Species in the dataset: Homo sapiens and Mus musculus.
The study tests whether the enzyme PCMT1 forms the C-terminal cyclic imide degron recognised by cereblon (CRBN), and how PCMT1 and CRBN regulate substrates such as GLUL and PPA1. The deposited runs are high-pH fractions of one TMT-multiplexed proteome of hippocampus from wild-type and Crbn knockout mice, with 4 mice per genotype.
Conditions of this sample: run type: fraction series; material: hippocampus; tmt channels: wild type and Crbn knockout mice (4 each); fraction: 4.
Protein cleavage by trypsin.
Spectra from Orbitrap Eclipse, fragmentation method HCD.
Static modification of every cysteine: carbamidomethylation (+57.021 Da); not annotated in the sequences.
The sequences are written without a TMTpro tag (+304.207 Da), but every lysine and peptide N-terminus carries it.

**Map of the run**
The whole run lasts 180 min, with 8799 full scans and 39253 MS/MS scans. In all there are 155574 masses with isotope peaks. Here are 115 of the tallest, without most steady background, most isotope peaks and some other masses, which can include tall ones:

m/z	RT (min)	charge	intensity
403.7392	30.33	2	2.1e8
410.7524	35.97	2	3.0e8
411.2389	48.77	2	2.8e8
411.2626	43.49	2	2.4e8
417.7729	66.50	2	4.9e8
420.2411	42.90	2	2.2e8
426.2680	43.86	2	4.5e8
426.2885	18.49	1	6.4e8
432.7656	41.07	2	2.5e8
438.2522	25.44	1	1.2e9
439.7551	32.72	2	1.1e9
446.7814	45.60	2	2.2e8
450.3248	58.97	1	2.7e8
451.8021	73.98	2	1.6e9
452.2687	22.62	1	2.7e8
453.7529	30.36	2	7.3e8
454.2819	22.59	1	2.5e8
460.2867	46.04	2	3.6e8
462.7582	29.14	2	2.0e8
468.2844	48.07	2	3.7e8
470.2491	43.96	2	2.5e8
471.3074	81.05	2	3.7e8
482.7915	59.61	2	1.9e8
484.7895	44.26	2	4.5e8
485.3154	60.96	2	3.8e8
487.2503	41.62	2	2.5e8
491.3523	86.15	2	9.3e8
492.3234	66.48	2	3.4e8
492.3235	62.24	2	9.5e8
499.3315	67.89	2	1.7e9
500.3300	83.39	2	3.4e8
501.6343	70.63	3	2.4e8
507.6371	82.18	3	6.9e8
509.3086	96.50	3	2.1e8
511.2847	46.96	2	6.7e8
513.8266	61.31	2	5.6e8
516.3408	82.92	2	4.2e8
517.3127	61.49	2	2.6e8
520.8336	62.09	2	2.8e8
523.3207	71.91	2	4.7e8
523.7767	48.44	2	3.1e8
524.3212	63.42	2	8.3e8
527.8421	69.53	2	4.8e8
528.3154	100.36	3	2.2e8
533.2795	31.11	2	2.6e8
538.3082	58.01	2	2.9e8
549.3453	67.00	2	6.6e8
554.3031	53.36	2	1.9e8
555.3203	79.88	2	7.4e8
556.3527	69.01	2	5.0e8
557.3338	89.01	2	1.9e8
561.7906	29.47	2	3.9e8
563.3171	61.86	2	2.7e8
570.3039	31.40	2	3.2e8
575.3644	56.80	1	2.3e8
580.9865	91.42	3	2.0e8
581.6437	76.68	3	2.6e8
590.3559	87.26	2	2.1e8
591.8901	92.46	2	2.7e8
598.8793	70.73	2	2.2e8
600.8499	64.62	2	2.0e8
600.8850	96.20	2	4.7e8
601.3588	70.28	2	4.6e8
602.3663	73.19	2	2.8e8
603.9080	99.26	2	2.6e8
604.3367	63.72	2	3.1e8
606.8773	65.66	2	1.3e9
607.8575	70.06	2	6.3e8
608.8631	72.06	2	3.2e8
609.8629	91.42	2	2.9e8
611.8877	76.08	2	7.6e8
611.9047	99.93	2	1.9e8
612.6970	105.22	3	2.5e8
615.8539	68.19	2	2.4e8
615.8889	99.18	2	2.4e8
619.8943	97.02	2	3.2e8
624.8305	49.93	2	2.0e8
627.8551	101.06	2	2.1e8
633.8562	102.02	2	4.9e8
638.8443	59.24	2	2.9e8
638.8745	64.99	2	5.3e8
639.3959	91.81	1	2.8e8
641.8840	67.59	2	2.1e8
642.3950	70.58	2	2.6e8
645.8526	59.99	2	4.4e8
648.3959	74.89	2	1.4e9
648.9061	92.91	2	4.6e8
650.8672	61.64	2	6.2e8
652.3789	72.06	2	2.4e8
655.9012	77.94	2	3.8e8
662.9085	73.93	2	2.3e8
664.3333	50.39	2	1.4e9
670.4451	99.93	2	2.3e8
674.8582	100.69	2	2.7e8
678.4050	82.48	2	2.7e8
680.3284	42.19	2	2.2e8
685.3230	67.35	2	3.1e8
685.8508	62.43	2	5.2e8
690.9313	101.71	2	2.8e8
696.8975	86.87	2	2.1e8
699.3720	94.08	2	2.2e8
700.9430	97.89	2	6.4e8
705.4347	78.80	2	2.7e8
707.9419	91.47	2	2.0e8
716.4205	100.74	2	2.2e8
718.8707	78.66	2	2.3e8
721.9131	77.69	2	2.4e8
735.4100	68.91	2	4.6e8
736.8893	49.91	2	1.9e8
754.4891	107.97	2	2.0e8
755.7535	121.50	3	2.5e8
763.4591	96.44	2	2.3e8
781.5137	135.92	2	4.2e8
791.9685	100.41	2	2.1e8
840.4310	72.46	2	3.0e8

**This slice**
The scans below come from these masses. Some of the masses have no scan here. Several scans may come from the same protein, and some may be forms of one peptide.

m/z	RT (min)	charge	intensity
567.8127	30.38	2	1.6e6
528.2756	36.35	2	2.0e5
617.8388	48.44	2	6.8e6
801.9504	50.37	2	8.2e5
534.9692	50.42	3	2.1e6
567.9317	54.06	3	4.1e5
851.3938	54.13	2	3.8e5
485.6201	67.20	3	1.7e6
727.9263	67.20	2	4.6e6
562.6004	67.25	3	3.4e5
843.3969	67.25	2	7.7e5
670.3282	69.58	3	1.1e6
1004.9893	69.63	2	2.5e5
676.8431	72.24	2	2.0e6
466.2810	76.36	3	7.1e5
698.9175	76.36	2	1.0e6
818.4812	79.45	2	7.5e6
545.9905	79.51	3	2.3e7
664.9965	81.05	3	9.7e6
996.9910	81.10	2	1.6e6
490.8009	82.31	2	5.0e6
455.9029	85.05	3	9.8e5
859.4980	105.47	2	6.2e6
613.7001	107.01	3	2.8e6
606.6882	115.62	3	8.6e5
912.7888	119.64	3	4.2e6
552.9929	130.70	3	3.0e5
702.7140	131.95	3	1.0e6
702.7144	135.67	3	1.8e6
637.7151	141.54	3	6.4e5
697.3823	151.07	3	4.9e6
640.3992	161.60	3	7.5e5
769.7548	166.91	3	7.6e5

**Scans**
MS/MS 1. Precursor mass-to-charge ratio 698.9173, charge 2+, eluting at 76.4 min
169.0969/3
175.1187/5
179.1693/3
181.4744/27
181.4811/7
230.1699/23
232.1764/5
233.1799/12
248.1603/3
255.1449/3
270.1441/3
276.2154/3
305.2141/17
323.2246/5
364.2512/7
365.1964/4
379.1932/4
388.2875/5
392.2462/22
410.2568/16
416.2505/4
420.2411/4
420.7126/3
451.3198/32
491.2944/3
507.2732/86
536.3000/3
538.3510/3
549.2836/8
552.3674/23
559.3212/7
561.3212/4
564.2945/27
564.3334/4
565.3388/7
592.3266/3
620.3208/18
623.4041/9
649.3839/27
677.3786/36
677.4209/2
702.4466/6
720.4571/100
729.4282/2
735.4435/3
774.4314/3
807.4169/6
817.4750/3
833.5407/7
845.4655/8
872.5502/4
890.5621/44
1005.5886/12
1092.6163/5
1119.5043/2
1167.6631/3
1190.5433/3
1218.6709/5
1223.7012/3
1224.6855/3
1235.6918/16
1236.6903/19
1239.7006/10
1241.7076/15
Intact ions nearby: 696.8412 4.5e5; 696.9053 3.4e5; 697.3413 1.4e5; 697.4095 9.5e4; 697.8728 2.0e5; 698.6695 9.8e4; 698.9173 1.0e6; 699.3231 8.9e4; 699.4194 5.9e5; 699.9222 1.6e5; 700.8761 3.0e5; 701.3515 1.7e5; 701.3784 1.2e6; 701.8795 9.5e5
Best hit: SN[Deamidated]GLPATK (99%)
Protein: Protein piccolo (Pclo, Q9QYX7)
Peak assignments: {"720.4571": "y4", "507.2732": "b2", "890.5621": "y6", "677.3786": "b4", "451.3198": "y1", "649.3839": "a4", "564.2945": "b3", "552.3674": "y2", "392.2462": "b1", "305.2141": "tag ion", "1005.5886": "y7", "623.4041": "y3", "845.4655": "b6", "833.5407": "y5", "364.2512": "a1", "702.4466": "y4-18", "872.5502": "y6-18", "270.1441": "internal-PAT", "817.4750": "a6", "169.0969": "internal-PA", "536.3000": "a3", "774.4314": "b5"}

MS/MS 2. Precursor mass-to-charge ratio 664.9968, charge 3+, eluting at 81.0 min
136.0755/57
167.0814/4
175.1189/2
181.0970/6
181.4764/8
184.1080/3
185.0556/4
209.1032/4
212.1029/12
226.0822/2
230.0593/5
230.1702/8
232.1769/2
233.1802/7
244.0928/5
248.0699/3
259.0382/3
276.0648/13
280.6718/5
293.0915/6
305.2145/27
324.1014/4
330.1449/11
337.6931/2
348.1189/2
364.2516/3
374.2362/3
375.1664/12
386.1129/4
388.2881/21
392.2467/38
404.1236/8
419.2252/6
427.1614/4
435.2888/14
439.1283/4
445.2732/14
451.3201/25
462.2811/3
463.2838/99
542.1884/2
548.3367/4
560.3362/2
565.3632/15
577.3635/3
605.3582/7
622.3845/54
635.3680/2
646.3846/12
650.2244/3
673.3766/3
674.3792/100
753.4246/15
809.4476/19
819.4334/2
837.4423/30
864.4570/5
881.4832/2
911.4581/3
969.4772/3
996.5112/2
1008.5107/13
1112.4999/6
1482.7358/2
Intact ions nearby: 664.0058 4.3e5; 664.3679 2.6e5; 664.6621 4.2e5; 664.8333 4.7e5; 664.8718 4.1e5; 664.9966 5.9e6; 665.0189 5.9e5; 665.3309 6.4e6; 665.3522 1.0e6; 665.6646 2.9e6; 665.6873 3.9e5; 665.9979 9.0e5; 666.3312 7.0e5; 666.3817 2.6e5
Best hit: SAPNYCDQMGNK (99%)
Protein: Serine/threonine-protein phosphatase 5 (Ppp5c, Q60676)
Peak assignments: {"674.3792": "b4", "463.2838": "b2", "136.0755": "imm. Y", "622.3845": "y3", "392.2467": "b1", "837.4423": "b5", "305.2145": "tag ion", "451.3201": "y1", "809.4476": "a5", "565.3632": "y2", "753.4246": "y4", "435.2888": "a2", "445.2732": "b2-18", "276.0648": "internal-CD", "212.1029": "internal-PN", "646.3846": "a4", "375.1664": "internal-PNY", "404.1236": "internal-CDQ", "605.3582": "y3-17", "1112.4999": "b7", "244.0928": "internal-DQ", "864.4570": "y5-17", "324.1014": "internal-YC", "439.1283": "internal-YCD", "548.3367": "y2-17", "650.2244": "internal-PNYCD", "364.2516": "a1", "248.0699": "internal-CD-28", "184.1080": "internal-PN-28", "560.3362": "b3", "819.4334": "b5-18", "996.5112": "y6", "881.4832": "y5"}

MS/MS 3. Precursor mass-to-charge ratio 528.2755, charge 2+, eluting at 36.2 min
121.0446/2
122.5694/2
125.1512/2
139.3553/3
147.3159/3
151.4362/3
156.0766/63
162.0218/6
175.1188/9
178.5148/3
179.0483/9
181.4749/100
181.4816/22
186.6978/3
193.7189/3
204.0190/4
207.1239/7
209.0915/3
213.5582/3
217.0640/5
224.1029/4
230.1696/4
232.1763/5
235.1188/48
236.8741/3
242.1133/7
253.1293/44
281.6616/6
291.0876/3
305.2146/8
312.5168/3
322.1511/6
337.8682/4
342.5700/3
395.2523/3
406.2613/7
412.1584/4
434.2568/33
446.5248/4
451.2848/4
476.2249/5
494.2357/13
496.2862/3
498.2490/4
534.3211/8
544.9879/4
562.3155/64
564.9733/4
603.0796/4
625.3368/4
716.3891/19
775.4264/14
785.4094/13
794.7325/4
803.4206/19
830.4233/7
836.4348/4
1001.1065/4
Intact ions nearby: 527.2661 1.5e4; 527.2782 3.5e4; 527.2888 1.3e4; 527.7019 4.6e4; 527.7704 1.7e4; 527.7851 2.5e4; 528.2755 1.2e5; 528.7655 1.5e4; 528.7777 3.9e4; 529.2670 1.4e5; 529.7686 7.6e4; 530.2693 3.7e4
Best hit: EQPGSPH (98%)
Protein: Protein piccolo (Pclo, Q9QYX7)
Peak assignments: {"562.3155": "b2", "156.0766": "y1", "235.1188": "y2-18", "253.1293": "y2", "434.2568": "b1", "803.4206": "b5", "716.3891": "b4", "775.4264": "a5", "494.2357": "y5", "785.4094": "b5-18", "534.3211": "a2", "305.2146": "tag ion", "406.2613": "a1", "242.1133": "internal-PGS", "322.1511": "y3-18", "476.2249": "y5-18", "224.1029": "internal-PGS-18"}

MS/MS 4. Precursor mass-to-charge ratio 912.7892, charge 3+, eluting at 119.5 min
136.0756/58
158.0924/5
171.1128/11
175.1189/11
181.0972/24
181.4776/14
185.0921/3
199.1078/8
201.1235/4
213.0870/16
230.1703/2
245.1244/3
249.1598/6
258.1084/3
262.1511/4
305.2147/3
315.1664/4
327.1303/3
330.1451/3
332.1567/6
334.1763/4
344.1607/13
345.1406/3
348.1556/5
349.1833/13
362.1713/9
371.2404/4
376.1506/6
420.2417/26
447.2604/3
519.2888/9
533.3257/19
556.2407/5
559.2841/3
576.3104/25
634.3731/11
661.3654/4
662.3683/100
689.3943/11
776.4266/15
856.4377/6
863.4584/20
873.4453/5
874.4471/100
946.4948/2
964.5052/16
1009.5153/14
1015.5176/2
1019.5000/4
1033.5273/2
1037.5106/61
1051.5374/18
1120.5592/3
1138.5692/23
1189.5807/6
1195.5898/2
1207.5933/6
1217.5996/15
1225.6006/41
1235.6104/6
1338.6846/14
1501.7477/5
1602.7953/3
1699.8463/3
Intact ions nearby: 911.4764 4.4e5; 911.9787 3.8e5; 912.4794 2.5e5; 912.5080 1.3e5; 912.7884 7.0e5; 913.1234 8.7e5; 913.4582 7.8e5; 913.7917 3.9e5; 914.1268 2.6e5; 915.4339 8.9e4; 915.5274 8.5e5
Best hit: DLEPDYPTYLSSSTSSIGGISSR (99%)
Protein: Protein piccolo (Pclo, Q9QYX7)
Peak assignments: {"662.3683": "b3", "874.4471": "b5", "1037.5106": "b6", "136.0756": "imm. Y", "1225.6006": "y13", "420.2417": "b1", "576.3104": "y6", "181.0972": "internal-PT-18", "1138.5692": "y12", "863.4584": "y9", "533.3257": "b2", "1051.5374": "y11", "964.5052": "y10", "213.0870": "internal-PD", "1217.5996": "b8-18", "776.4266": "y8", "1009.5153": "a6", "1338.6846": "y14", "344.1607": "internal-YPT-18", "349.1833": "y3", "689.3943": "y7", "171.1128": "internal-IG", "634.3731": "a3", "175.1189": "y1", "519.2888": "y5", "362.1713": "internal-YPT", "199.1078": "internal-PT", "1207.5933": "y13-18", "856.4377": "b5-18", "1235.6104": "b8", "332.1567": "y3-17", "376.1506": "internal-PDY", "1501.7477": "y15", "158.0924": "y1-17", "262.1511": "y2", "315.1664": "internal-SIGG", "1019.5000": "b6-18", "201.1235": "internal-LS", "1120.5592": "y12-18", "245.1244": "y2-17", "1699.8463": "y17", "305.2147": "tag ion", "185.0921": "internal-PD-28", "1602.7953": "y16", "559.2841": "y6-17", "946.4948": "y10-18", "1033.5273": "y11-18"}

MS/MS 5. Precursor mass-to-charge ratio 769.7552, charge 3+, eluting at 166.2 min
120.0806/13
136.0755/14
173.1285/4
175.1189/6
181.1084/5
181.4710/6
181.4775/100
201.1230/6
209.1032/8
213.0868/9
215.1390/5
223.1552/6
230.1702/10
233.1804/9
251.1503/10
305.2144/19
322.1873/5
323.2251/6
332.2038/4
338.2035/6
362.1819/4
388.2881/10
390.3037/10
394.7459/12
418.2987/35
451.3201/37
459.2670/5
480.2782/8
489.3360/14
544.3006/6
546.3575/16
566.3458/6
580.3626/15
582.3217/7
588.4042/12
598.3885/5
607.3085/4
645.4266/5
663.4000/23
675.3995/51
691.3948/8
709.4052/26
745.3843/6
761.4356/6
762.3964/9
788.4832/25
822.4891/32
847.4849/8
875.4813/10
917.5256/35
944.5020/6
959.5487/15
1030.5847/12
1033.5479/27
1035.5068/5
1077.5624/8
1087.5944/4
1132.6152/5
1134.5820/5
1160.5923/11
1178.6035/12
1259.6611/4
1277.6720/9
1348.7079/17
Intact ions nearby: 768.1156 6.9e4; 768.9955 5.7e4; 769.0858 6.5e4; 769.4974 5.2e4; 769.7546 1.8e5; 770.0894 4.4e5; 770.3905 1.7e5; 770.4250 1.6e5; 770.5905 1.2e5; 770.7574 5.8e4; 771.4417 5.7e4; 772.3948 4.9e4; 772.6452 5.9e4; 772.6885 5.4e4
Best hit: IQELECTVAHLEEK (99%)
Protein: KN motif and ankyrin repeat domain-containing protein 4 (Kank4, Q6P9J5)
Peak assignments: {"675.3995": "b3", "451.3201": "y1", "418.2987": "b1", "917.5256": "b5", "822.4891": "y4", "709.4052": "y3", "788.4832": "b4", "305.2144": "tag ion", "1348.7079": "b9", "546.3575": "b2", "580.3626": "y2", "959.5487": "y5", "1030.5847": "y6", "1178.6035": "b7", "1160.5923": "b7-18", "251.1503": "internal-HL", "390.3037": "a1", "1277.6720": "b8", "1077.5624": "b6", "691.3948": "y3-18", "209.1032": "internal-AH", "480.2782": "y5^2", "223.1552": "internal-HL-28", "201.1230": "internal-TV", "181.1084": "internal-AH-28", "322.1873": "internal-AHL", "173.1285": "internal-TV-28", "1259.6611": "b8-18"}

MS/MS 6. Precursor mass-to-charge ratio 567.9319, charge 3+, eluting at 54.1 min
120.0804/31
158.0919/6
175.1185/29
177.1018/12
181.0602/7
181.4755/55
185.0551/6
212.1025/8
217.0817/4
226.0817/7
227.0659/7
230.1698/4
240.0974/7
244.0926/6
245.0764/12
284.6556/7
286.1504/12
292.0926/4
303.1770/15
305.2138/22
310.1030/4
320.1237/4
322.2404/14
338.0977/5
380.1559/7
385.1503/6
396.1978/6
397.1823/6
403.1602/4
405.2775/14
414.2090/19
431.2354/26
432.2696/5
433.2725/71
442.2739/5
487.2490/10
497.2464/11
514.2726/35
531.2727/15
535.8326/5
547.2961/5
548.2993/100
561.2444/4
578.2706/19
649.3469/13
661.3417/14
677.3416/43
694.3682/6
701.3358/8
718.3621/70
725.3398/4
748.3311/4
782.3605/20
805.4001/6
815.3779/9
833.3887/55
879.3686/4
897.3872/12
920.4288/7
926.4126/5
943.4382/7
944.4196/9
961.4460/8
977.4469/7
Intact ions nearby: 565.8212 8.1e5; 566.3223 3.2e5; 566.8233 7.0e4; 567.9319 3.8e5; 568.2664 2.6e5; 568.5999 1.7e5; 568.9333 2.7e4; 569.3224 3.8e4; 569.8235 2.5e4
Best hit: QDEQN[Deamidated]GFM[Oxidation]QQR (99%)
Protein: Protein piccolo (Pclo, Q9QYX7)
Peak assignments: {"548.2993": "b2", "433.2725": "b1", "718.3621": "y6-64", "833.3887": "y7-64", "677.3416": "b3", "514.2726": "y4-64", "120.0804": "imm. F", "175.1185": "y1", "431.2354": "y3", "305.2138": "tag ion", "782.3605": "y6", "414.2090": "y3-17", "578.2706": "y4", "303.1770": "y2", "531.2727": "b2-17", "661.3417": "y5-64", "405.2775": "a1", "649.3469": "a3", "245.0764": "internal-DE", "897.3872": "y7", "286.1504": "y2-17", "961.4460": "y8-64", "920.4288": "b5", "227.0659": "internal-DE-18", "977.4469": "b6", "158.0919": "y1-17", "244.0926": "internal-QN[Deamidated]", "805.4001": "b4", "217.0817": "internal-DE-28", "561.2444": "y4-17", "725.3398": "y5", "320.1237": "internal-N[Deamidated]GF"}

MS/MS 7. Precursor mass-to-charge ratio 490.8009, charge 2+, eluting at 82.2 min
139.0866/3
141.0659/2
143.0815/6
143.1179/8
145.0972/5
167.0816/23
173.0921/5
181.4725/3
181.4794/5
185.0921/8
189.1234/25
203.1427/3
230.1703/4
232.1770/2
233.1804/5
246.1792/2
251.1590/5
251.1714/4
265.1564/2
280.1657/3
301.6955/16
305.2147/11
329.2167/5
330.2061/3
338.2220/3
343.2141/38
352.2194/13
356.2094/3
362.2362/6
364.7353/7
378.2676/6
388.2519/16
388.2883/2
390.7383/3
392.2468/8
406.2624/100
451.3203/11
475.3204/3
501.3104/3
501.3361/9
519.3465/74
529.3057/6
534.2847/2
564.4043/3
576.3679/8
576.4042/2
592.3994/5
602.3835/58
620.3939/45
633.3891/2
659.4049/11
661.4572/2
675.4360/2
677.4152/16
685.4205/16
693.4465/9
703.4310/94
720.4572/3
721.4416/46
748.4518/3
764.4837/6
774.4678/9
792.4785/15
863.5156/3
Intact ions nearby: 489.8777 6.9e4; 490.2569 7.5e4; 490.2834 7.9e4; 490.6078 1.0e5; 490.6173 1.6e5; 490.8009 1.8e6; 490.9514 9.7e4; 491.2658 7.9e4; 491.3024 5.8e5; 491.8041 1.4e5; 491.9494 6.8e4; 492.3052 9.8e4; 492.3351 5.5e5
Best hit: TLTTAAV (98%)
Protein: Perilipin-3 (Plin3, Q9DBG5)
Peak assignments: {"406.2624": "b1", "703.4310": "b4-18", "519.3465": "b2", "602.3835": "b3-18", "721.4416": "b4", "620.3939": "b3", "189.1234": "y2", "792.4785": "b5", "305.2147": "tag ion", "693.4465": "a4", "774.4678": "b5-18", "501.3361": "b2-18", "764.4837": "a5", "143.0815": "internal-AA", "378.2676": "a1", "173.0921": "internal-TA", "592.3994": "a3", "145.0972": "internal-TA-28", "863.5156": "b6"}

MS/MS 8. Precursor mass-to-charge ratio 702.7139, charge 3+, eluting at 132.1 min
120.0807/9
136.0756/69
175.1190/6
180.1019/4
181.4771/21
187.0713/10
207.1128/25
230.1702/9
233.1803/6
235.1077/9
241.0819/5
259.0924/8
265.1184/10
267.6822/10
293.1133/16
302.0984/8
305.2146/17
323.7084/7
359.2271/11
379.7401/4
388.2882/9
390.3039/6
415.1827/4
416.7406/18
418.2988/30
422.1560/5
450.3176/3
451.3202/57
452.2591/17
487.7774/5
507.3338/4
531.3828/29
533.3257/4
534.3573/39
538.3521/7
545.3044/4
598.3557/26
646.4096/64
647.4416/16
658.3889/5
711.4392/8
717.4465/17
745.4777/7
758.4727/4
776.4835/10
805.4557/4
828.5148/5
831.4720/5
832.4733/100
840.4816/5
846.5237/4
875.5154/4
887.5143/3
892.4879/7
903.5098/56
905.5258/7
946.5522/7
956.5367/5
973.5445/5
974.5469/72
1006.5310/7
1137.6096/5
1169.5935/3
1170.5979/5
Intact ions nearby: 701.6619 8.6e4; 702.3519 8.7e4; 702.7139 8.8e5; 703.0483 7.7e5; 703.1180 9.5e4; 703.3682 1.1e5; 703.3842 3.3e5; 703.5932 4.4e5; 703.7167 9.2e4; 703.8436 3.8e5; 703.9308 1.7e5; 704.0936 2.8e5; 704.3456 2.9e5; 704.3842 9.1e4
Best hit: LLDADAAYEELM[Oxidation]K (99%)
Protein: Protein piccolo (Pclo, Q9QYX7)
Peak assignments: {"832.4733": "b5", "974.5469": "b7", "136.0756": "imm. Y", "646.4096": "b3", "451.3202": "y1", "903.5098": "b6", "534.3573": "y2-64", "418.2988": "b1", "531.3828": "b2", "598.3557": "y2", "207.1128": "internal-AY-28", "305.2146": "tag ion", "717.4465": "b4", "293.1133": "internal-YE", "647.4416": "y3-64", "776.4835": "y4-64", "265.1184": "internal-YE-28", "187.0713": "internal-DA", "235.1077": "internal-AY", "302.0984": "internal-DAD", "711.4392": "y3", "259.0924": "internal-EE", "905.5258": "y5-64", "946.5522": "a7", "390.3039": "a1", "241.0819": "internal-EE-18", "422.1560": "internal-YEE", "1137.6096": "b8", "840.4816": "y4", "956.5367": "b7-18", "875.5154": "a6", "415.1827": "internal-LDAD"}

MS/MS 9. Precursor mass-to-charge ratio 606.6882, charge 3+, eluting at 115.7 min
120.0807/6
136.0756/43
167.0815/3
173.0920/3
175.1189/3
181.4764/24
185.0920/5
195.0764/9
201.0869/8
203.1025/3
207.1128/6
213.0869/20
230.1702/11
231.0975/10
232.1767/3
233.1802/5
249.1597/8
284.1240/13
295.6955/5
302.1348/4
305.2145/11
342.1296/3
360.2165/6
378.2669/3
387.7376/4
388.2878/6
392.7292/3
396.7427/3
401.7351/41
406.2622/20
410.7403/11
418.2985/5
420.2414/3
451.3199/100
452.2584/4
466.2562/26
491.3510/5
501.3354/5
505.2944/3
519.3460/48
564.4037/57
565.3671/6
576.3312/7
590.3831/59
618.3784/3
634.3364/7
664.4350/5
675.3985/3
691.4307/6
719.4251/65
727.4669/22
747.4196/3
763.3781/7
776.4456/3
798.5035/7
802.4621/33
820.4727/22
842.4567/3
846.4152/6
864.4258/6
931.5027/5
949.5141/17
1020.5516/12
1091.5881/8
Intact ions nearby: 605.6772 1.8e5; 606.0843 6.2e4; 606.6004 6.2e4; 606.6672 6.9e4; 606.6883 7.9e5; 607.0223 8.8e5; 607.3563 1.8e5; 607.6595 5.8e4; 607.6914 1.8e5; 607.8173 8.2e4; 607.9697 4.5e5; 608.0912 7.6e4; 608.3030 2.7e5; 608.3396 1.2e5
Best hit: TIAETEAAYLK (99%)
Protein: Microtubule nucleation factor SSNA1 (Ssna1, Q9JJ94)
Peak assignments: {"451.3199": "y1", "719.4251": "b4", "590.3831": "b3", "564.4037": "y2", "519.3460": "b2", "136.0756": "imm. Y", "802.4621": "b5-18", "727.4669": "y3", "820.4727": "b5", "406.2622": "b1", "213.0869": "internal-ET-18", "949.5141": "b6", "284.1240": "internal-AET-18", "1020.5516": "b7", "305.2145": "tag ion", "231.0975": "internal-ET", "1091.5881": "b8", "201.0869": "internal-AE", "798.5035": "y4", "691.4307": "a4", "501.3354": "b2-18", "931.5027": "b6-18", "491.3510": "a2", "302.1348": "internal-AET", "203.1025": "internal-ET-28", "173.0920": "internal-AE-28", "378.2669": "a1"}

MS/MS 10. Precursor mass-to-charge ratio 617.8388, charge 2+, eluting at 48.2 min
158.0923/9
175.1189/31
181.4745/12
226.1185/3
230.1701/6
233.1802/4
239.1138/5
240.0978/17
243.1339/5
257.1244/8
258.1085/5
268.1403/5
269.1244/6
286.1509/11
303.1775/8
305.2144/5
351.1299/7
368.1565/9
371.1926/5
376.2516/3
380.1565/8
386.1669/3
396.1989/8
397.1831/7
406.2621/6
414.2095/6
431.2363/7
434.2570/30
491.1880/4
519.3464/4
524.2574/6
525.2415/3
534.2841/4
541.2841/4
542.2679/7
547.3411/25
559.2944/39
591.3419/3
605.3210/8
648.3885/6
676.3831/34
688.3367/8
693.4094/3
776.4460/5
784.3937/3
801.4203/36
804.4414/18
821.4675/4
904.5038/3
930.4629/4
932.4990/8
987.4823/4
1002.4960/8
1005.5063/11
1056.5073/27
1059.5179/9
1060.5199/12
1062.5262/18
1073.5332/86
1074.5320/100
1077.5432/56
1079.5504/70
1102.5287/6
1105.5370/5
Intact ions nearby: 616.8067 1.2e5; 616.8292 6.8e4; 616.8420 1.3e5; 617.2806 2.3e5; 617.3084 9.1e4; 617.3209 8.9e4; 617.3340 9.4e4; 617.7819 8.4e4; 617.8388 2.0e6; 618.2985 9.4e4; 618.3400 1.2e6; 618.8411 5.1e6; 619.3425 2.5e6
Best hit: ELEQQQR (60%) / EIEQQQR (40%)
Protein: Protein piccolo (Pclo, Q9QYX7)
Peak assignments (top candidate): {"559.2944": "y4", "801.4203": "y6", "676.3831": "b3", "175.1189": "y1", "434.2570": "b1", "547.3411": "b2", "804.4414": "b4", "286.1509": "y2-17", "158.0923": "y1-17", "368.1565": "internal-EQQ-18", "932.4990": "b5", "688.3367": "y5", "303.1775": "y2", "542.2679": "y4-17", "431.2363": "y3", "414.2095": "y3-17", "406.2621": "a1", "648.3885": "a3", "371.1926": "internal-LEQ", "305.2144": "tag ion", "776.4460": "a4", "519.3464": "a2", "541.2841": "y4-18", "904.5038": "a5", "784.3937": "y6-17", "386.1669": "internal-EQQ"}

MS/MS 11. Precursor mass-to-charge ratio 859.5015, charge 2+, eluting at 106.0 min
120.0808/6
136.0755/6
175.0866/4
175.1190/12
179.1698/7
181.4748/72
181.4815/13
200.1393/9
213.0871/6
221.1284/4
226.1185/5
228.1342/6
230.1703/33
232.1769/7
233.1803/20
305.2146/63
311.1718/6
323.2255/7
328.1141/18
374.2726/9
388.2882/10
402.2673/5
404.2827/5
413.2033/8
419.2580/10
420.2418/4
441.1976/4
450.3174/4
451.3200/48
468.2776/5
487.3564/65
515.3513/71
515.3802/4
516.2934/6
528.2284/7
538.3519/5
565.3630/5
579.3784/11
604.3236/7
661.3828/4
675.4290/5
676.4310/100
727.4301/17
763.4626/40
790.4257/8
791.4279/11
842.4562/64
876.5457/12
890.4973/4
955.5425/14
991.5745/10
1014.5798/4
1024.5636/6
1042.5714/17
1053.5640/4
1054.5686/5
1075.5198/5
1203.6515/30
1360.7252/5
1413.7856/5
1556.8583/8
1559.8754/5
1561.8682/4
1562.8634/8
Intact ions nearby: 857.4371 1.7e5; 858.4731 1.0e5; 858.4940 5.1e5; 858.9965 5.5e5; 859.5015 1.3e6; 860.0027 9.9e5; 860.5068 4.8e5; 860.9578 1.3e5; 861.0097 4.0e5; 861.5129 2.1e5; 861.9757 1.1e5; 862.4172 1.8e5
Best hit: PLPDDISPQK (99%)
Protein: Protein piccolo (Pclo, Q9QYX7)
Peak assignments: {"676.4310": "y3", "515.3513": "b2", "487.3564": "a2", "842.4562": "b5", "305.2146": "tag ion", "451.3200": "y1", "763.4626": "y4", "1203.6515": "y8", "328.1141": "internal-PDD", "727.4301": "b4", "1042.5714": "b7", "955.5425": "b6", "876.5457": "y5", "579.3784": "y2", "991.5745": "y6", "374.2726": "a1", "413.2033": "internal-DISP", "528.2284": "internal-PDDIS", "1024.5636": "b7-18", "213.0871": "internal-PD", "226.1185": "internal-PQ", "402.2673": "b1", "1014.5798": "a7", "441.1976": "internal-LPDD"}

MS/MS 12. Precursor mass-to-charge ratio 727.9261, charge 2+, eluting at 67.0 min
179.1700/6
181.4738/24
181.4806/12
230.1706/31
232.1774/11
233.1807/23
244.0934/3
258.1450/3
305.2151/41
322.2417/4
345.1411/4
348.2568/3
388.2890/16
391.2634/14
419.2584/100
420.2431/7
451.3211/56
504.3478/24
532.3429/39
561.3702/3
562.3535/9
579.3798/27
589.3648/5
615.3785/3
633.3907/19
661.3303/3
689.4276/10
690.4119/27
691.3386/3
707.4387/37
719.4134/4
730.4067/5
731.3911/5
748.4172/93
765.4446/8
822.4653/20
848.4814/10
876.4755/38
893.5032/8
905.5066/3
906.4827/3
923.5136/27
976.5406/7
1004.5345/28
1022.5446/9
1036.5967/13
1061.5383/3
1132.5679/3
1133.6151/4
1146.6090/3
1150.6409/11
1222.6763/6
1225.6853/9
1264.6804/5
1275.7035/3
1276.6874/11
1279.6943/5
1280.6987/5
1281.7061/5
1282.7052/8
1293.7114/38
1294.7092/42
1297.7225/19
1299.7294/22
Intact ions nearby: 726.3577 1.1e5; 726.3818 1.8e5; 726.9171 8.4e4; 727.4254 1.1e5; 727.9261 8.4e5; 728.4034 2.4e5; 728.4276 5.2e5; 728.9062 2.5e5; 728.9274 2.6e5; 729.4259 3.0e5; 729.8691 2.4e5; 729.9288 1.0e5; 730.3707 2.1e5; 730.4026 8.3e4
Best hit: NITDQQK (95%)
Protein: Protein piccolo (Pclo, Q9QYX7)
Peak assignments: {"419.2584": "b1", "748.4172": "b4", "451.3211": "y1", "305.2151": "tag ion", "532.3429": "b2", "876.4755": "b5", "707.4387": "y3", "1004.5345": "b6", "923.5136": "y5", "690.4119": "y3-17", "579.3798": "y2", "504.3478": "a2", "822.4653": "y4", "633.3907": "b3", "391.2634": "a1", "1036.5967": "y6", "689.4276": "y3-18", "848.4814": "a5", "562.3535": "y2-17", "976.5406": "a6", "730.4067": "b4-18", "731.3911": "b4-17", "719.4134": "p-17^2", "345.1411": "internal-TDQ", "561.3702": "y2-18", "615.3785": "b3-18", "244.0934": "internal-DQ", "906.4827": "y5-17", "905.5066": "y5-18"}

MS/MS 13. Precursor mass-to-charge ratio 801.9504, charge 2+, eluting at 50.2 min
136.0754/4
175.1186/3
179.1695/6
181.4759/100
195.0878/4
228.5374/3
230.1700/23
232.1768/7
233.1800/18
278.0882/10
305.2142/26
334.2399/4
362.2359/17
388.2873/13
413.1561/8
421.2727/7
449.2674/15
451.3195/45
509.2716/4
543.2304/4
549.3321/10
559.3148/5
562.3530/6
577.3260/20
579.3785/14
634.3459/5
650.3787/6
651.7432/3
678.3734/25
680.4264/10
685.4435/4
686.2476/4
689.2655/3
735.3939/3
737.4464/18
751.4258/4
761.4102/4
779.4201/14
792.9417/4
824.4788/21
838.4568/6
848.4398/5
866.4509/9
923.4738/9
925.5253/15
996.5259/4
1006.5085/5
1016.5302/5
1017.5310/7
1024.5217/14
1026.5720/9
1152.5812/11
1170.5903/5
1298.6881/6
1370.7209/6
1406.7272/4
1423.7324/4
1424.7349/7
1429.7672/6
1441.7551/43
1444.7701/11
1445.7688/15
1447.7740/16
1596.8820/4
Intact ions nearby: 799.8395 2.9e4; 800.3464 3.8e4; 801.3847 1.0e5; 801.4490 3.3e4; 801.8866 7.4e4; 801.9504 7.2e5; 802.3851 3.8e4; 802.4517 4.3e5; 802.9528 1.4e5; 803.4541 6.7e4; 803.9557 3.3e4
Best hit: GSQTTSGTQK (99%)
Protein: Protein piccolo (Pclo, Q9QYX7)
Peak assignments: {"451.3195": "y1", "305.2142": "tag ion", "678.3734": "b4", "824.4788": "y5", "577.3260": "b3", "737.4464": "y4", "362.2359": "b1", "449.2674": "b2", "925.5253": "y6", "579.3785": "y2", "1024.5217": "b8", "779.4201": "b5", "1152.5812": "b9", "680.4264": "y3", "549.3321": "a3", "866.4509": "b6", "1026.5720": "y7", "923.4738": "b7", "421.2727": "a2", "838.4568": "a6", "650.3787": "a4", "562.3530": "y2-17", "559.3148": "b3-18", "1006.5085": "b8-18", "848.4398": "b6-18", "751.4258": "a5", "761.4102": "b5-18", "792.9417": "p-18^2", "996.5259": "a8", "334.2399": "a1"}

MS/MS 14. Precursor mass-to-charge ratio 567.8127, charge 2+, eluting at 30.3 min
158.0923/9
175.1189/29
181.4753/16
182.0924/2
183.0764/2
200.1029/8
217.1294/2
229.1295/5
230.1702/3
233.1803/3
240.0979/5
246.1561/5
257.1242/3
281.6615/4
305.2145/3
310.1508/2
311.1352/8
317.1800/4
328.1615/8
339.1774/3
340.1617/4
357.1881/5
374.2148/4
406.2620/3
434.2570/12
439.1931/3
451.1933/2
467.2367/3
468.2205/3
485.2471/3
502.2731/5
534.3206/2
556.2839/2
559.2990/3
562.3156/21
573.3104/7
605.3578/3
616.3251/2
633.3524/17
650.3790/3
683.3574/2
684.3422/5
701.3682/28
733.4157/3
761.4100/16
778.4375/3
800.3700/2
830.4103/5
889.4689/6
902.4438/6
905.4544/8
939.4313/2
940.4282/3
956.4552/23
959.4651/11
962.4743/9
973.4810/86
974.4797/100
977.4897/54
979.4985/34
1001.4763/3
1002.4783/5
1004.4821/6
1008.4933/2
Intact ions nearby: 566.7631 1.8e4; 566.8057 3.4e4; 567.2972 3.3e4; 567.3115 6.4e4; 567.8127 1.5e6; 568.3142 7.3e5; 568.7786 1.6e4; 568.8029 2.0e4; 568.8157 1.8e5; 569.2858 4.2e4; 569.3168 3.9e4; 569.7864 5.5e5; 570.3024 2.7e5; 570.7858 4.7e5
Best hit: EQAQQAR (99%)
Protein: Perilipin-3 (Plin3, Q9DBG5) (or a close relative)
Peak assignments: {"175.1189": "y1", "701.3682": "y6", "562.3156": "b2", "633.3524": "b3", "761.4100": "b4", "434.2570": "b1", "158.0923": "y1-17", "328.1615": "internal-QAQ", "573.3104": "y5", "889.4689": "b5", "502.2731": "y4", "246.1561": "y2", "357.1881": "y3-17", "684.3422": "y6-17", "229.1295": "y2-17", "374.2148": "y3", "605.3578": "a3", "305.2145": "tag ion", "733.4157": "a4", "485.2471": "y4-17", "406.2620": "a1", "559.2990": "p-17^2", "534.3206": "a2", "556.2839": "y5-17", "616.3251": "b3-17"}

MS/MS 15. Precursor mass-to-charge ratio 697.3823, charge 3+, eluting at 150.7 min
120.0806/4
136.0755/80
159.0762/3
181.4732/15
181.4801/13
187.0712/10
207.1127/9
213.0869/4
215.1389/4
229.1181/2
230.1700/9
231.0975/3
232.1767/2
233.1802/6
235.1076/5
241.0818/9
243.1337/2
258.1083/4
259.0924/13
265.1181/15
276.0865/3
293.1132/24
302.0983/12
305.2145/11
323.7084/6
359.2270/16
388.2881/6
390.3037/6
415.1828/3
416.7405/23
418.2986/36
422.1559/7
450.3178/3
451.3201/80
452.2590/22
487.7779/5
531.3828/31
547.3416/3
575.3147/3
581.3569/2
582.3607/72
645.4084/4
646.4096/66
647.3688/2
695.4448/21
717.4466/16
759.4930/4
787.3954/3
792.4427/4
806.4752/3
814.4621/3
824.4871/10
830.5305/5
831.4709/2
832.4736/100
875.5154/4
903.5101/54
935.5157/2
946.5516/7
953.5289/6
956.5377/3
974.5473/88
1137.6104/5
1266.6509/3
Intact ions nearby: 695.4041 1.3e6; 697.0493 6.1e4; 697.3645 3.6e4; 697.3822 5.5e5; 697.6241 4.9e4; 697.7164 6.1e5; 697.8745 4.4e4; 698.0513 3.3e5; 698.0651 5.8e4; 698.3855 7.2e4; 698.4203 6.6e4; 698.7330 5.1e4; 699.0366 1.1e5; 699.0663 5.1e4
Compared with scan 8, the neutral mass is about 15.99 Da lighter. Recurring here: that scan's b2, b3, b4, b5, b6, b7, b8 and y1. Moved by the same mass: scan 8's y2 to 582.3607, y3 to 695.4448, y4 to 824.4871.
Best hit: LLDADAAYEELMK (99%)
Protein: Protein piccolo (Pclo, Q9QYX7)
Peak assignments: {"832.4736": "b5", "974.5473": "b7", "136.0755": "imm. Y", "451.3201": "y1", "582.3607": "y2", "646.4096": "b3", "903.5101": "b6", "418.2986": "b1", "531.3828": "b2", "293.1132": "internal-YE", "695.4448": "y3", "717.4466": "b4", "265.1181": "internal-YE-28", "259.0924": "internal-EE", "302.0983": "internal-DAD", "305.2145": "tag ion", "187.0712": "internal-DA", "824.4871": "y4", "241.0818": "internal-EE-18", "207.1127": "internal-AY-28", "422.1559": "internal-YEE", "946.5516": "a7", "390.3037": "a1", "953.5289": "y5", "1137.6104": "b8", "235.1076": "internal-AY", "215.1389": "internal-EL-28", "875.5154": "a6", "258.1083": "internal-ADA", "956.5377": "b7-18", "231.0975": "internal-EE-28", "1266.6509": "b9", "159.0762": "internal-DA-28", "415.1828": "internal-LDAD", "806.4752": "y4-18", "814.4621": "b5-18", "935.5157": "y5-18", "229.1181": "internal-LD", "243.1337": "internal-EL"}

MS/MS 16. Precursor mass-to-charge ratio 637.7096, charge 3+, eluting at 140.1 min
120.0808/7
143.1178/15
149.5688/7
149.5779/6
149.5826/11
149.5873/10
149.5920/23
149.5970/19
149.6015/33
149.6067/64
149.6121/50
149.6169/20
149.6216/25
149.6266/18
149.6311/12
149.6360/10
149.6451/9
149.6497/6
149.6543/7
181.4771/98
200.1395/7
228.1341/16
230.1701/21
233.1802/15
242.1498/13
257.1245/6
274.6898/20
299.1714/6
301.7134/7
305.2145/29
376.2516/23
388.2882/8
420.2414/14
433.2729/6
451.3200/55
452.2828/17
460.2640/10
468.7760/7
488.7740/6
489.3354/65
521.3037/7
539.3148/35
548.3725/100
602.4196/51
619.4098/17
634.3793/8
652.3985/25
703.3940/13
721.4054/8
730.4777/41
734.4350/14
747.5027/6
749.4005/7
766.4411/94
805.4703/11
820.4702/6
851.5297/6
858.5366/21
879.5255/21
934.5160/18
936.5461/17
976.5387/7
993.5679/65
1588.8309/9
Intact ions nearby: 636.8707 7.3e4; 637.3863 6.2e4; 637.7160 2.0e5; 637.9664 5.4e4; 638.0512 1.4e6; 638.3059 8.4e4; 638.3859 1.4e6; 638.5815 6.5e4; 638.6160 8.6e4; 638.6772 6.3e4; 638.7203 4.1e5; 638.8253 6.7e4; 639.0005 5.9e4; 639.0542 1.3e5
Best hit: FSLNLGGIADAPK (99%)
Protein: Protein piccolo (Pclo, Q9QYX7)
Peak assignments: {"548.3725": "y2", "766.4411": "b4", "993.5679": "b7", "451.3200": "y1", "539.3148": "b2", "305.2145": "tag ion", "652.3985": "b3", "879.5255": "b5", "274.6898": "y2^2", "936.5461": "b6", "619.4098": "y3", "452.2828": "b1", "228.1341": "internal-LGG", "734.4350": "y4", "242.1498": "internal-GIA", "805.4703": "y5", "120.0808": "imm. F", "521.3037": "b2-18", "976.5387": "b7-17", "851.5297": "a5", "299.1714": "internal-GGIA"}

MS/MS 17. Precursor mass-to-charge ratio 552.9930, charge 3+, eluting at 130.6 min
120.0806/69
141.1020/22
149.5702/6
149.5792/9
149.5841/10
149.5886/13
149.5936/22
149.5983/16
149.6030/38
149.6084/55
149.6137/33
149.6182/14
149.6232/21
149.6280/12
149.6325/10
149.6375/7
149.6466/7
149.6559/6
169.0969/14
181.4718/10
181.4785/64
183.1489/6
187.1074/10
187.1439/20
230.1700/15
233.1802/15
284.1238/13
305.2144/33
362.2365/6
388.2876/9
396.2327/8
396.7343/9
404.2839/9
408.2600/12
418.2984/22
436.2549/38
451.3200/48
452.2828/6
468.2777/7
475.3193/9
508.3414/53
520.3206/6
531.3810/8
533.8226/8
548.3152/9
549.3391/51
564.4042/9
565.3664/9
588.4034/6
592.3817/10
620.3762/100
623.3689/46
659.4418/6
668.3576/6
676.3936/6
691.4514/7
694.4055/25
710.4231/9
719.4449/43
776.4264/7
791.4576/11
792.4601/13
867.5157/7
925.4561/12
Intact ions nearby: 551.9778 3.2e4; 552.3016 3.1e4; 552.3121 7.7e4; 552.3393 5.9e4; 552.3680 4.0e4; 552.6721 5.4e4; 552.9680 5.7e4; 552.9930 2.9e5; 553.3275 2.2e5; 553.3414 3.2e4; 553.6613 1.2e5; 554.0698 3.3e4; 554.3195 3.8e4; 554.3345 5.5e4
Best hit: MLAVFPAN[Deamidated]GK (99%)
Protein: Sodium channel protein type 1 subunit alpha (Scn1a, A2APX8)
Peak assignments: {"620.3762": "b3", "120.0806": "imm. F", "508.3414": "y2", "549.3391": "b2", "451.3200": "y1", "623.3689": "y3", "719.4449": "b4", "436.2549": "b1", "305.2144": "tag ion", "694.4055": "y4", "141.1020": "internal-PA-28", "169.0969": "internal-PA", "284.1238": "internal-PAN[Deamidated]", "408.2600": "a1", "791.4576": "y5", "592.3817": "a3", "396.2327": "y5^2", "691.4514": "a4", "676.3936": "y4-18"}

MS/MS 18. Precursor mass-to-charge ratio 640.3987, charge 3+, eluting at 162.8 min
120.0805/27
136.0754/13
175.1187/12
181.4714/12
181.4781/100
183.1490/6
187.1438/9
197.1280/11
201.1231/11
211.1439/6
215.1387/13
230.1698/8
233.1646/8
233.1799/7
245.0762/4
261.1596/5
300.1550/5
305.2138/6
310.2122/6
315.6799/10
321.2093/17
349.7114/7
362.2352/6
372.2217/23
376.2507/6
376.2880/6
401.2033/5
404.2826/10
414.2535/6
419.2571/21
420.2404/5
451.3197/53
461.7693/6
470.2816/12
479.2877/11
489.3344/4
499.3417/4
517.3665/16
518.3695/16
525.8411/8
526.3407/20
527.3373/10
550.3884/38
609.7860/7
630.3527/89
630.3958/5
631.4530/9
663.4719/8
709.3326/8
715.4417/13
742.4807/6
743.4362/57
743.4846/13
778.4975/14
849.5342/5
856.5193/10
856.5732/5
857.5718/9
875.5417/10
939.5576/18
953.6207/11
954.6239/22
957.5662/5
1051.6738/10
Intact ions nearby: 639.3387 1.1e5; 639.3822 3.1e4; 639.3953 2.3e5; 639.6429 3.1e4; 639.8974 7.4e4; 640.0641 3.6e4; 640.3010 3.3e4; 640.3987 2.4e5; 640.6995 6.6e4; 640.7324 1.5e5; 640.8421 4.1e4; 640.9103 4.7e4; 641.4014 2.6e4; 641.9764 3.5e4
Best hit: GGPNIITLADIVK (99%)
Protein: Casein kinase II subunit alpha (Csnk2a1, Q60737) (or a close relative)
Peak assignments: {"630.3527": "b4", "743.4362": "b5", "451.3197": "y1", "550.3884": "y2", "419.2571": "b2", "939.5576": "b7-18", "778.4975": "y4", "715.4417": "a5", "856.5193": "b6", "663.4719": "y3", "305.2138": "tag ion", "362.2352": "b1", "849.5342": "y5", "401.2033": "internal-TLAD", "957.5662": "b7", "300.1550": "internal-LAD"}

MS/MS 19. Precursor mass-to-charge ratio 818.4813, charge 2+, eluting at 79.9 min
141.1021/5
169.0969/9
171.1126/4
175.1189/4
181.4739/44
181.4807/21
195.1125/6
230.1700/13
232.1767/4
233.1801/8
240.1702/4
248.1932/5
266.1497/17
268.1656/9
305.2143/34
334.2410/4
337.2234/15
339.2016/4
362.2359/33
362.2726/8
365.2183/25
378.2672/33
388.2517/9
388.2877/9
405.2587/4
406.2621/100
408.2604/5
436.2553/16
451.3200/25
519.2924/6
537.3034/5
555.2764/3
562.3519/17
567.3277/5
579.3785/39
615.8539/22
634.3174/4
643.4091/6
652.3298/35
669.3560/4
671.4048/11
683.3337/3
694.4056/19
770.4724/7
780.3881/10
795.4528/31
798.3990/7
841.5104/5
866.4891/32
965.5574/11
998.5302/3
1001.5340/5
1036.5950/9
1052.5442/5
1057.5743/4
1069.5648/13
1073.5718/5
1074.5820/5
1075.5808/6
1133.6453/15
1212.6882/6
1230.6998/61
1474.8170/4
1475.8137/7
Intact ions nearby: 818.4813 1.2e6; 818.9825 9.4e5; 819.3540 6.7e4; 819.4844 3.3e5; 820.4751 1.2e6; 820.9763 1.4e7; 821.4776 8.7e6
Best hit: TPPAVATDQK (99%)
Protein: Protein piccolo (Pclo, Q9QYX7)
Peak assignments: {"406.2621": "b1", "1230.6998": "y9", "579.3785": "y2", "305.2143": "tag ion", "378.2672": "a1", "866.4891": "y5", "795.4528": "y4", "451.3200": "y1", "365.2183": "internal-PPAV", "615.8539": "y9^2", "694.4056": "y3", "266.1497": "internal-PPA", "562.3519": "y2-17", "436.2553": "internal-PPAVA", "1133.6453": "y8", "965.5574": "y6", "671.4048": "b4", "1036.5950": "y7", "169.0969": "internal-PA", "268.1656": "internal-PAV", "770.4724": "b5", "1212.6882": "y9-18", "195.1125": "internal-PP", "643.4091": "a4", "841.5104": "b6", "537.3034": "internal-PPAVAT", "567.3277": "y8^2", "141.1021": "internal-PA-28", "1057.5743": "b8", "171.1126": "internal-AV", "339.2016": "internal-PAVA", "555.2764": "internal-PAVATD"}

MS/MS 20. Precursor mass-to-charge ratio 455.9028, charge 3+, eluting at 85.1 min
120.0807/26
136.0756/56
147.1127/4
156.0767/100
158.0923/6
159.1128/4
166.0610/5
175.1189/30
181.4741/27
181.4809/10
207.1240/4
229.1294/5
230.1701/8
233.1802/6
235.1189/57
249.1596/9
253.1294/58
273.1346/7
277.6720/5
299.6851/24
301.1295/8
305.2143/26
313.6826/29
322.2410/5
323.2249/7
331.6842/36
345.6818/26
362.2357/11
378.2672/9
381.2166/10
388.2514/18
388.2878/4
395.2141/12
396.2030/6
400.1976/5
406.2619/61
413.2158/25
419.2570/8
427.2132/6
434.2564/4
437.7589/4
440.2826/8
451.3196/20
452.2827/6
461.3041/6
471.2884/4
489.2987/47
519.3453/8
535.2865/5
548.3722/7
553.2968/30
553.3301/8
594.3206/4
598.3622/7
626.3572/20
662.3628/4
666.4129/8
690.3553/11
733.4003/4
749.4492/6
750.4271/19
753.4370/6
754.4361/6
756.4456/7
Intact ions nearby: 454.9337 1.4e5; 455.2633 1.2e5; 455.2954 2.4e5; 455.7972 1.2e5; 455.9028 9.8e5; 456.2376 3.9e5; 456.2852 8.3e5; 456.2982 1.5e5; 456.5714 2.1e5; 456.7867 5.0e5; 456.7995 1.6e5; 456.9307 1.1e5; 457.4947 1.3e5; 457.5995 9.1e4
Best hit: TM[Oxidation]HYIFPH (99%)
Protein: Protein piccolo (Pclo, Q9QYX7)
Peak assignments: {"156.0767": "y1", "406.2619": "b1", "253.1294": "y2", "235.1189": "y2-18", "136.0756": "imm. Y", "489.2987": "b2-64", "553.2968": "b2", "305.2143": "tag ion", "120.0807": "imm. F", "345.6818": "b3^2", "626.3572": "b3-64", "690.3553": "b3", "378.2672": "a1", "427.2132": "b4^2", "400.1976": "y3", "535.2865": "b2-18", "662.3628": "a3"}

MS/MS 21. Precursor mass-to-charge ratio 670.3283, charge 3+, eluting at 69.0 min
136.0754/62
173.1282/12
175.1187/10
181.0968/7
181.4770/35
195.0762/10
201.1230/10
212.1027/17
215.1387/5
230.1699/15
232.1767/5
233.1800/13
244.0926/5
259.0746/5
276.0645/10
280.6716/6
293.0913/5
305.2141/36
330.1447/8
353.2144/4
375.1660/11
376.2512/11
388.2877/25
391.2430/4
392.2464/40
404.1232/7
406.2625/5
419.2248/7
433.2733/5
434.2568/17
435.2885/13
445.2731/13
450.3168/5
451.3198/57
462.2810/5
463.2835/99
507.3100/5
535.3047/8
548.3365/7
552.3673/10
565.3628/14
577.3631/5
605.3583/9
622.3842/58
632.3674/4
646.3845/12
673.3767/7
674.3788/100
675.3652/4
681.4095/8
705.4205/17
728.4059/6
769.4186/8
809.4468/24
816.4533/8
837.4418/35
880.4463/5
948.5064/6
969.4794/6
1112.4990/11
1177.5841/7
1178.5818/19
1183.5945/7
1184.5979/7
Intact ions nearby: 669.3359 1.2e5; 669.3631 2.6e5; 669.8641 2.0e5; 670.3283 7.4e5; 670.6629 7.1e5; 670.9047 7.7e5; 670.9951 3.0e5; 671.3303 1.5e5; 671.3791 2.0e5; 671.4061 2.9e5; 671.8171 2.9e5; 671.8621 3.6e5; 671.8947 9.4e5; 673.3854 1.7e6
Relative to scan 2, the neutral mass is about 15.99 Da heavier. Recurring here: that scan's b1, b2, b4, b5, b7, y1, y2 and y3. Moved by the same mass: that scan's y4 to 769.4186.
Best hit: SAPNYCDQM[Oxidation]GNK (99%)
Protein: Serine/threonine-protein phosphatase 5 (Ppp5c, Q60676)
Peak assignments: {"674.3788": "b4", "463.2835": "b2", "136.0754": "imm. Y", "622.3842": "y3", "451.3198": "y1", "392.2464": "b1", "305.2141": "tag ion", "837.4418": "b5", "809.4468": "a5", "212.1027": "internal-PN", "705.4205": "y4-64", "565.3628": "y2", "435.2885": "a2", "445.2731": "b2-18", "646.3845": "a4", "375.1660": "internal-PNY", "1112.4990": "b7", "276.0645": "internal-CD", "605.3583": "y3-17", "769.4186": "y4", "548.3365": "y2-17", "404.1232": "internal-CDQ", "948.5064": "y6-64", "244.0926": "internal-DQ", "880.4463": "y5-17"}

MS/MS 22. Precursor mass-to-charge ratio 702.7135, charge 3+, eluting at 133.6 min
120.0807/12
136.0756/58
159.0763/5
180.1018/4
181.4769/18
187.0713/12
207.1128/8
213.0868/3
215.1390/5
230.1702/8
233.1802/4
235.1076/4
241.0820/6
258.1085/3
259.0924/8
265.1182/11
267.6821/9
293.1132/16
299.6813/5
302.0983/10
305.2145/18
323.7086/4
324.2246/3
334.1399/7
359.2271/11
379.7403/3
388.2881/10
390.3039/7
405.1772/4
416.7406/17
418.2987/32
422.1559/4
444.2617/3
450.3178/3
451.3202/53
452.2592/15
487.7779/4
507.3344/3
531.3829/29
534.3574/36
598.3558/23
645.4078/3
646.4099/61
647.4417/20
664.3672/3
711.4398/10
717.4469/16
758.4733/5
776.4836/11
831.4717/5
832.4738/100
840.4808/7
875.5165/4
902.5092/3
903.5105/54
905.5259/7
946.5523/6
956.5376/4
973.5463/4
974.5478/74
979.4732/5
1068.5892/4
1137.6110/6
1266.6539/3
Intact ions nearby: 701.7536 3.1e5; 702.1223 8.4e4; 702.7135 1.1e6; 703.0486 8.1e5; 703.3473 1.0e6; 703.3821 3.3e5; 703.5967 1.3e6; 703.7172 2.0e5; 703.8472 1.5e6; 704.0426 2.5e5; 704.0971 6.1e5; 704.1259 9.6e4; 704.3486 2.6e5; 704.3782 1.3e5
The same precursor as scan 8, but 2 min later. The peaks in common include scan 8's b5, b6, b7, b8, y1, y2, y3 and y4.
Best hit: LLDADAAYEELM[Oxidation]K (99%)
Protein: Protein piccolo (Pclo, Q9QYX7)
Peak assignments: {"832.4738": "b5", "974.5478": "b7", "646.4099": "b3", "136.0756": "imm. Y", "903.5105": "b6", "451.3202": "y1", "534.3574": "y2-64", "418.2987": "b1", "531.3829": "b2", "598.3558": "y2", "647.4417": "y3-64", "305.2145": "tag ion", "293.1132": "internal-YE", "717.4469": "b4", "187.0713": "internal-DA", "776.4836": "y4-64", "265.1182": "internal-YE-28", "302.0983": "internal-DAD", "711.4398": "y3", "267.6821": "y2-64^2", "259.0924": "internal-EE", "207.1128": "internal-AY-28", "390.3039": "a1", "840.4808": "y4", "905.5259": "y5-64", "946.5523": "a7", "241.0820": "internal-EE-18", "1137.6110": "b8", "299.6813": "y2^2", "159.0763": "internal-DA-28", "422.1559": "internal-YEE", "875.5165": "a6", "956.5376": "b7-18", "1068.5892": "y6-64", "235.1076": "internal-AY", "258.1085": "internal-ADA", "1266.6539": "b9"}

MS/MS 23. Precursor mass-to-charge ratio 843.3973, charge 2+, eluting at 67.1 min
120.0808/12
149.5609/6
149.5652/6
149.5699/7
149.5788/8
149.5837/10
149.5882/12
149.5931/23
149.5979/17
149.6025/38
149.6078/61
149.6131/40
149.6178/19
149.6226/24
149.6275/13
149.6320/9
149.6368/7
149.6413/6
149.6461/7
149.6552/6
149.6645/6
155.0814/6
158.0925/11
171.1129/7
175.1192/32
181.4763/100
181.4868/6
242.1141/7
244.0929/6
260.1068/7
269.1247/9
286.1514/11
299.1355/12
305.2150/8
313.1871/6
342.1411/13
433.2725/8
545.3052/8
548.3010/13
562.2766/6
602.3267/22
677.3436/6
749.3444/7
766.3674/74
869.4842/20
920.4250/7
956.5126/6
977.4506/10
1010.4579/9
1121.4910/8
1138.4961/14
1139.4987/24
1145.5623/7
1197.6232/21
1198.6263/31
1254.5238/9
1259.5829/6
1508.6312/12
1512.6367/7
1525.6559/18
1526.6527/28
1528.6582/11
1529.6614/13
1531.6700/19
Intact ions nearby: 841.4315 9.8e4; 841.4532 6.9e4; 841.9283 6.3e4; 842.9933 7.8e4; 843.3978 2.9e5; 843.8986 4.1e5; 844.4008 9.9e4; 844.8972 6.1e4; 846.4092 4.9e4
Against scan 6, this peptide measures about 15.99 Da lighter. The peaks in common include that scan's b1, b2, b3, b5, b6 and y1. Shifted by that mass: that scan's y4 to 562.2766, y6 to 766.3674.
Best hit: QDEQN[Deamidated]GFMQQR (99%)
Protein: Protein piccolo (Pclo, Q9QYX7)
Peak assignments: {"766.3674": "y6", "175.1192": "y1", "1138.4961": "y9", "548.3010": "b2", "120.0808": "imm. F", "286.1514": "y2-17", "158.0925": "y1-17", "977.4506": "b6", "305.2150": "tag ion", "433.2725": "b1", "749.3444": "y6-17", "920.4250": "b5", "562.2766": "y4", "677.3436": "b3"}

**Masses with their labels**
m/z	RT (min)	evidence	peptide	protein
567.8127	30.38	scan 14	EQAQQAR	Plin3 (or a close relative)
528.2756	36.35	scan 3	EQPGSPH	Pclo
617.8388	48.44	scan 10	ELEQQQR (I or L uncertain)	Pclo
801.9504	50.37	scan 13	GSQTTSGTQK	Pclo
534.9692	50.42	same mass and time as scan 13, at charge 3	GSQTTSGTQK	Pclo
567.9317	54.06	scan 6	QDEQN[Deamidated]GFM[Oxidation]QQR	Pclo
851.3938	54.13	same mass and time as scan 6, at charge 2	QDEQN[Deamidated]GFM[Oxidation]QQR	Pclo
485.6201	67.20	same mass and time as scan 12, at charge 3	NITDQQK	Pclo
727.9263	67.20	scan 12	NITDQQK	Pclo
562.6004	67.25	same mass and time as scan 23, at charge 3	QDEQN[Deamidated]GFMQQR	Pclo
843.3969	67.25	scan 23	QDEQN[Deamidated]GFMQQR	Pclo
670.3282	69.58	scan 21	SAPNYCDQM[Oxidation]GNK	Ppp5c
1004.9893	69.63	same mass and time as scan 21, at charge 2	SAPNYCDQM[Oxidation]GNK	Ppp5c
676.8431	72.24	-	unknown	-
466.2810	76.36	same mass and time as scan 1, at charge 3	SN[Deamidated]GLPATK	Pclo
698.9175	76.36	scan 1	SN[Deamidated]GLPATK	Pclo
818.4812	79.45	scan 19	TPPAVATDQK	Pclo
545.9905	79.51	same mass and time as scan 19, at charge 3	TPPAVATDQK	Pclo
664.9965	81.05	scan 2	SAPNYCDQMGNK	Ppp5c
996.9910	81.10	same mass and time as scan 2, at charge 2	SAPNYCDQMGNK	Ppp5c
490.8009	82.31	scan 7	TLTTAAV	Plin3
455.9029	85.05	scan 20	TM[Oxidation]HYIFPH	Pclo
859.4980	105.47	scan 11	PLPDDISPQK	Pclo
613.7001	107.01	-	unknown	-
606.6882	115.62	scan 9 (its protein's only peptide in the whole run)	TIAETEAAYLK	Ssna1 (rests on one peptide)
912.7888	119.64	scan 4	DLEPDYPTYLSSSTSSIGGISSR	Pclo
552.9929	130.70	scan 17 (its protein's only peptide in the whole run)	MLAVFPAN[Deamidated]GK	Scn1a (rests on one peptide)
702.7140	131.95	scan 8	LLDADAAYEELM[Oxidation]K	Pclo
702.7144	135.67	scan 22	LLDADAAYEELM[Oxidation]K	Pclo
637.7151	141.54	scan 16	FSLNLGGIADAPK	Pclo
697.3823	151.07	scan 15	LLDADAAYEELMK	Pclo
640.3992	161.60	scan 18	GGPNIITLADIVK	Csnk2a1 (or a close relative)
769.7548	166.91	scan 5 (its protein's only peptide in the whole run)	IQELECTVAHLEEK	Kank4 (rests on one peptide)

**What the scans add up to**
- Scans 1, 3, 4, 6, 8, 10, 11, 12, 13, 15, 16, 19, 20, 22 and 23: 12 peptides of Protein piccolo (Pclo, Q9QYX7). These scans cover residues 843-855, 1120-1129, 1729-1735, 1912-1922, 1993-2005, 2284-2290, 2403-2410, 3576-3585, 3637-3646, 4139-4161, 4176-4182 and 4415-4422 of its 5068 residues.
- Scans 7 and 14: 2 peptides of Perilipin-3 (Plin3, Q9DBG5). These scans cover residues 69-75 and 361-367 of its 437 residues. 1 of the peptides could also come from a close relative.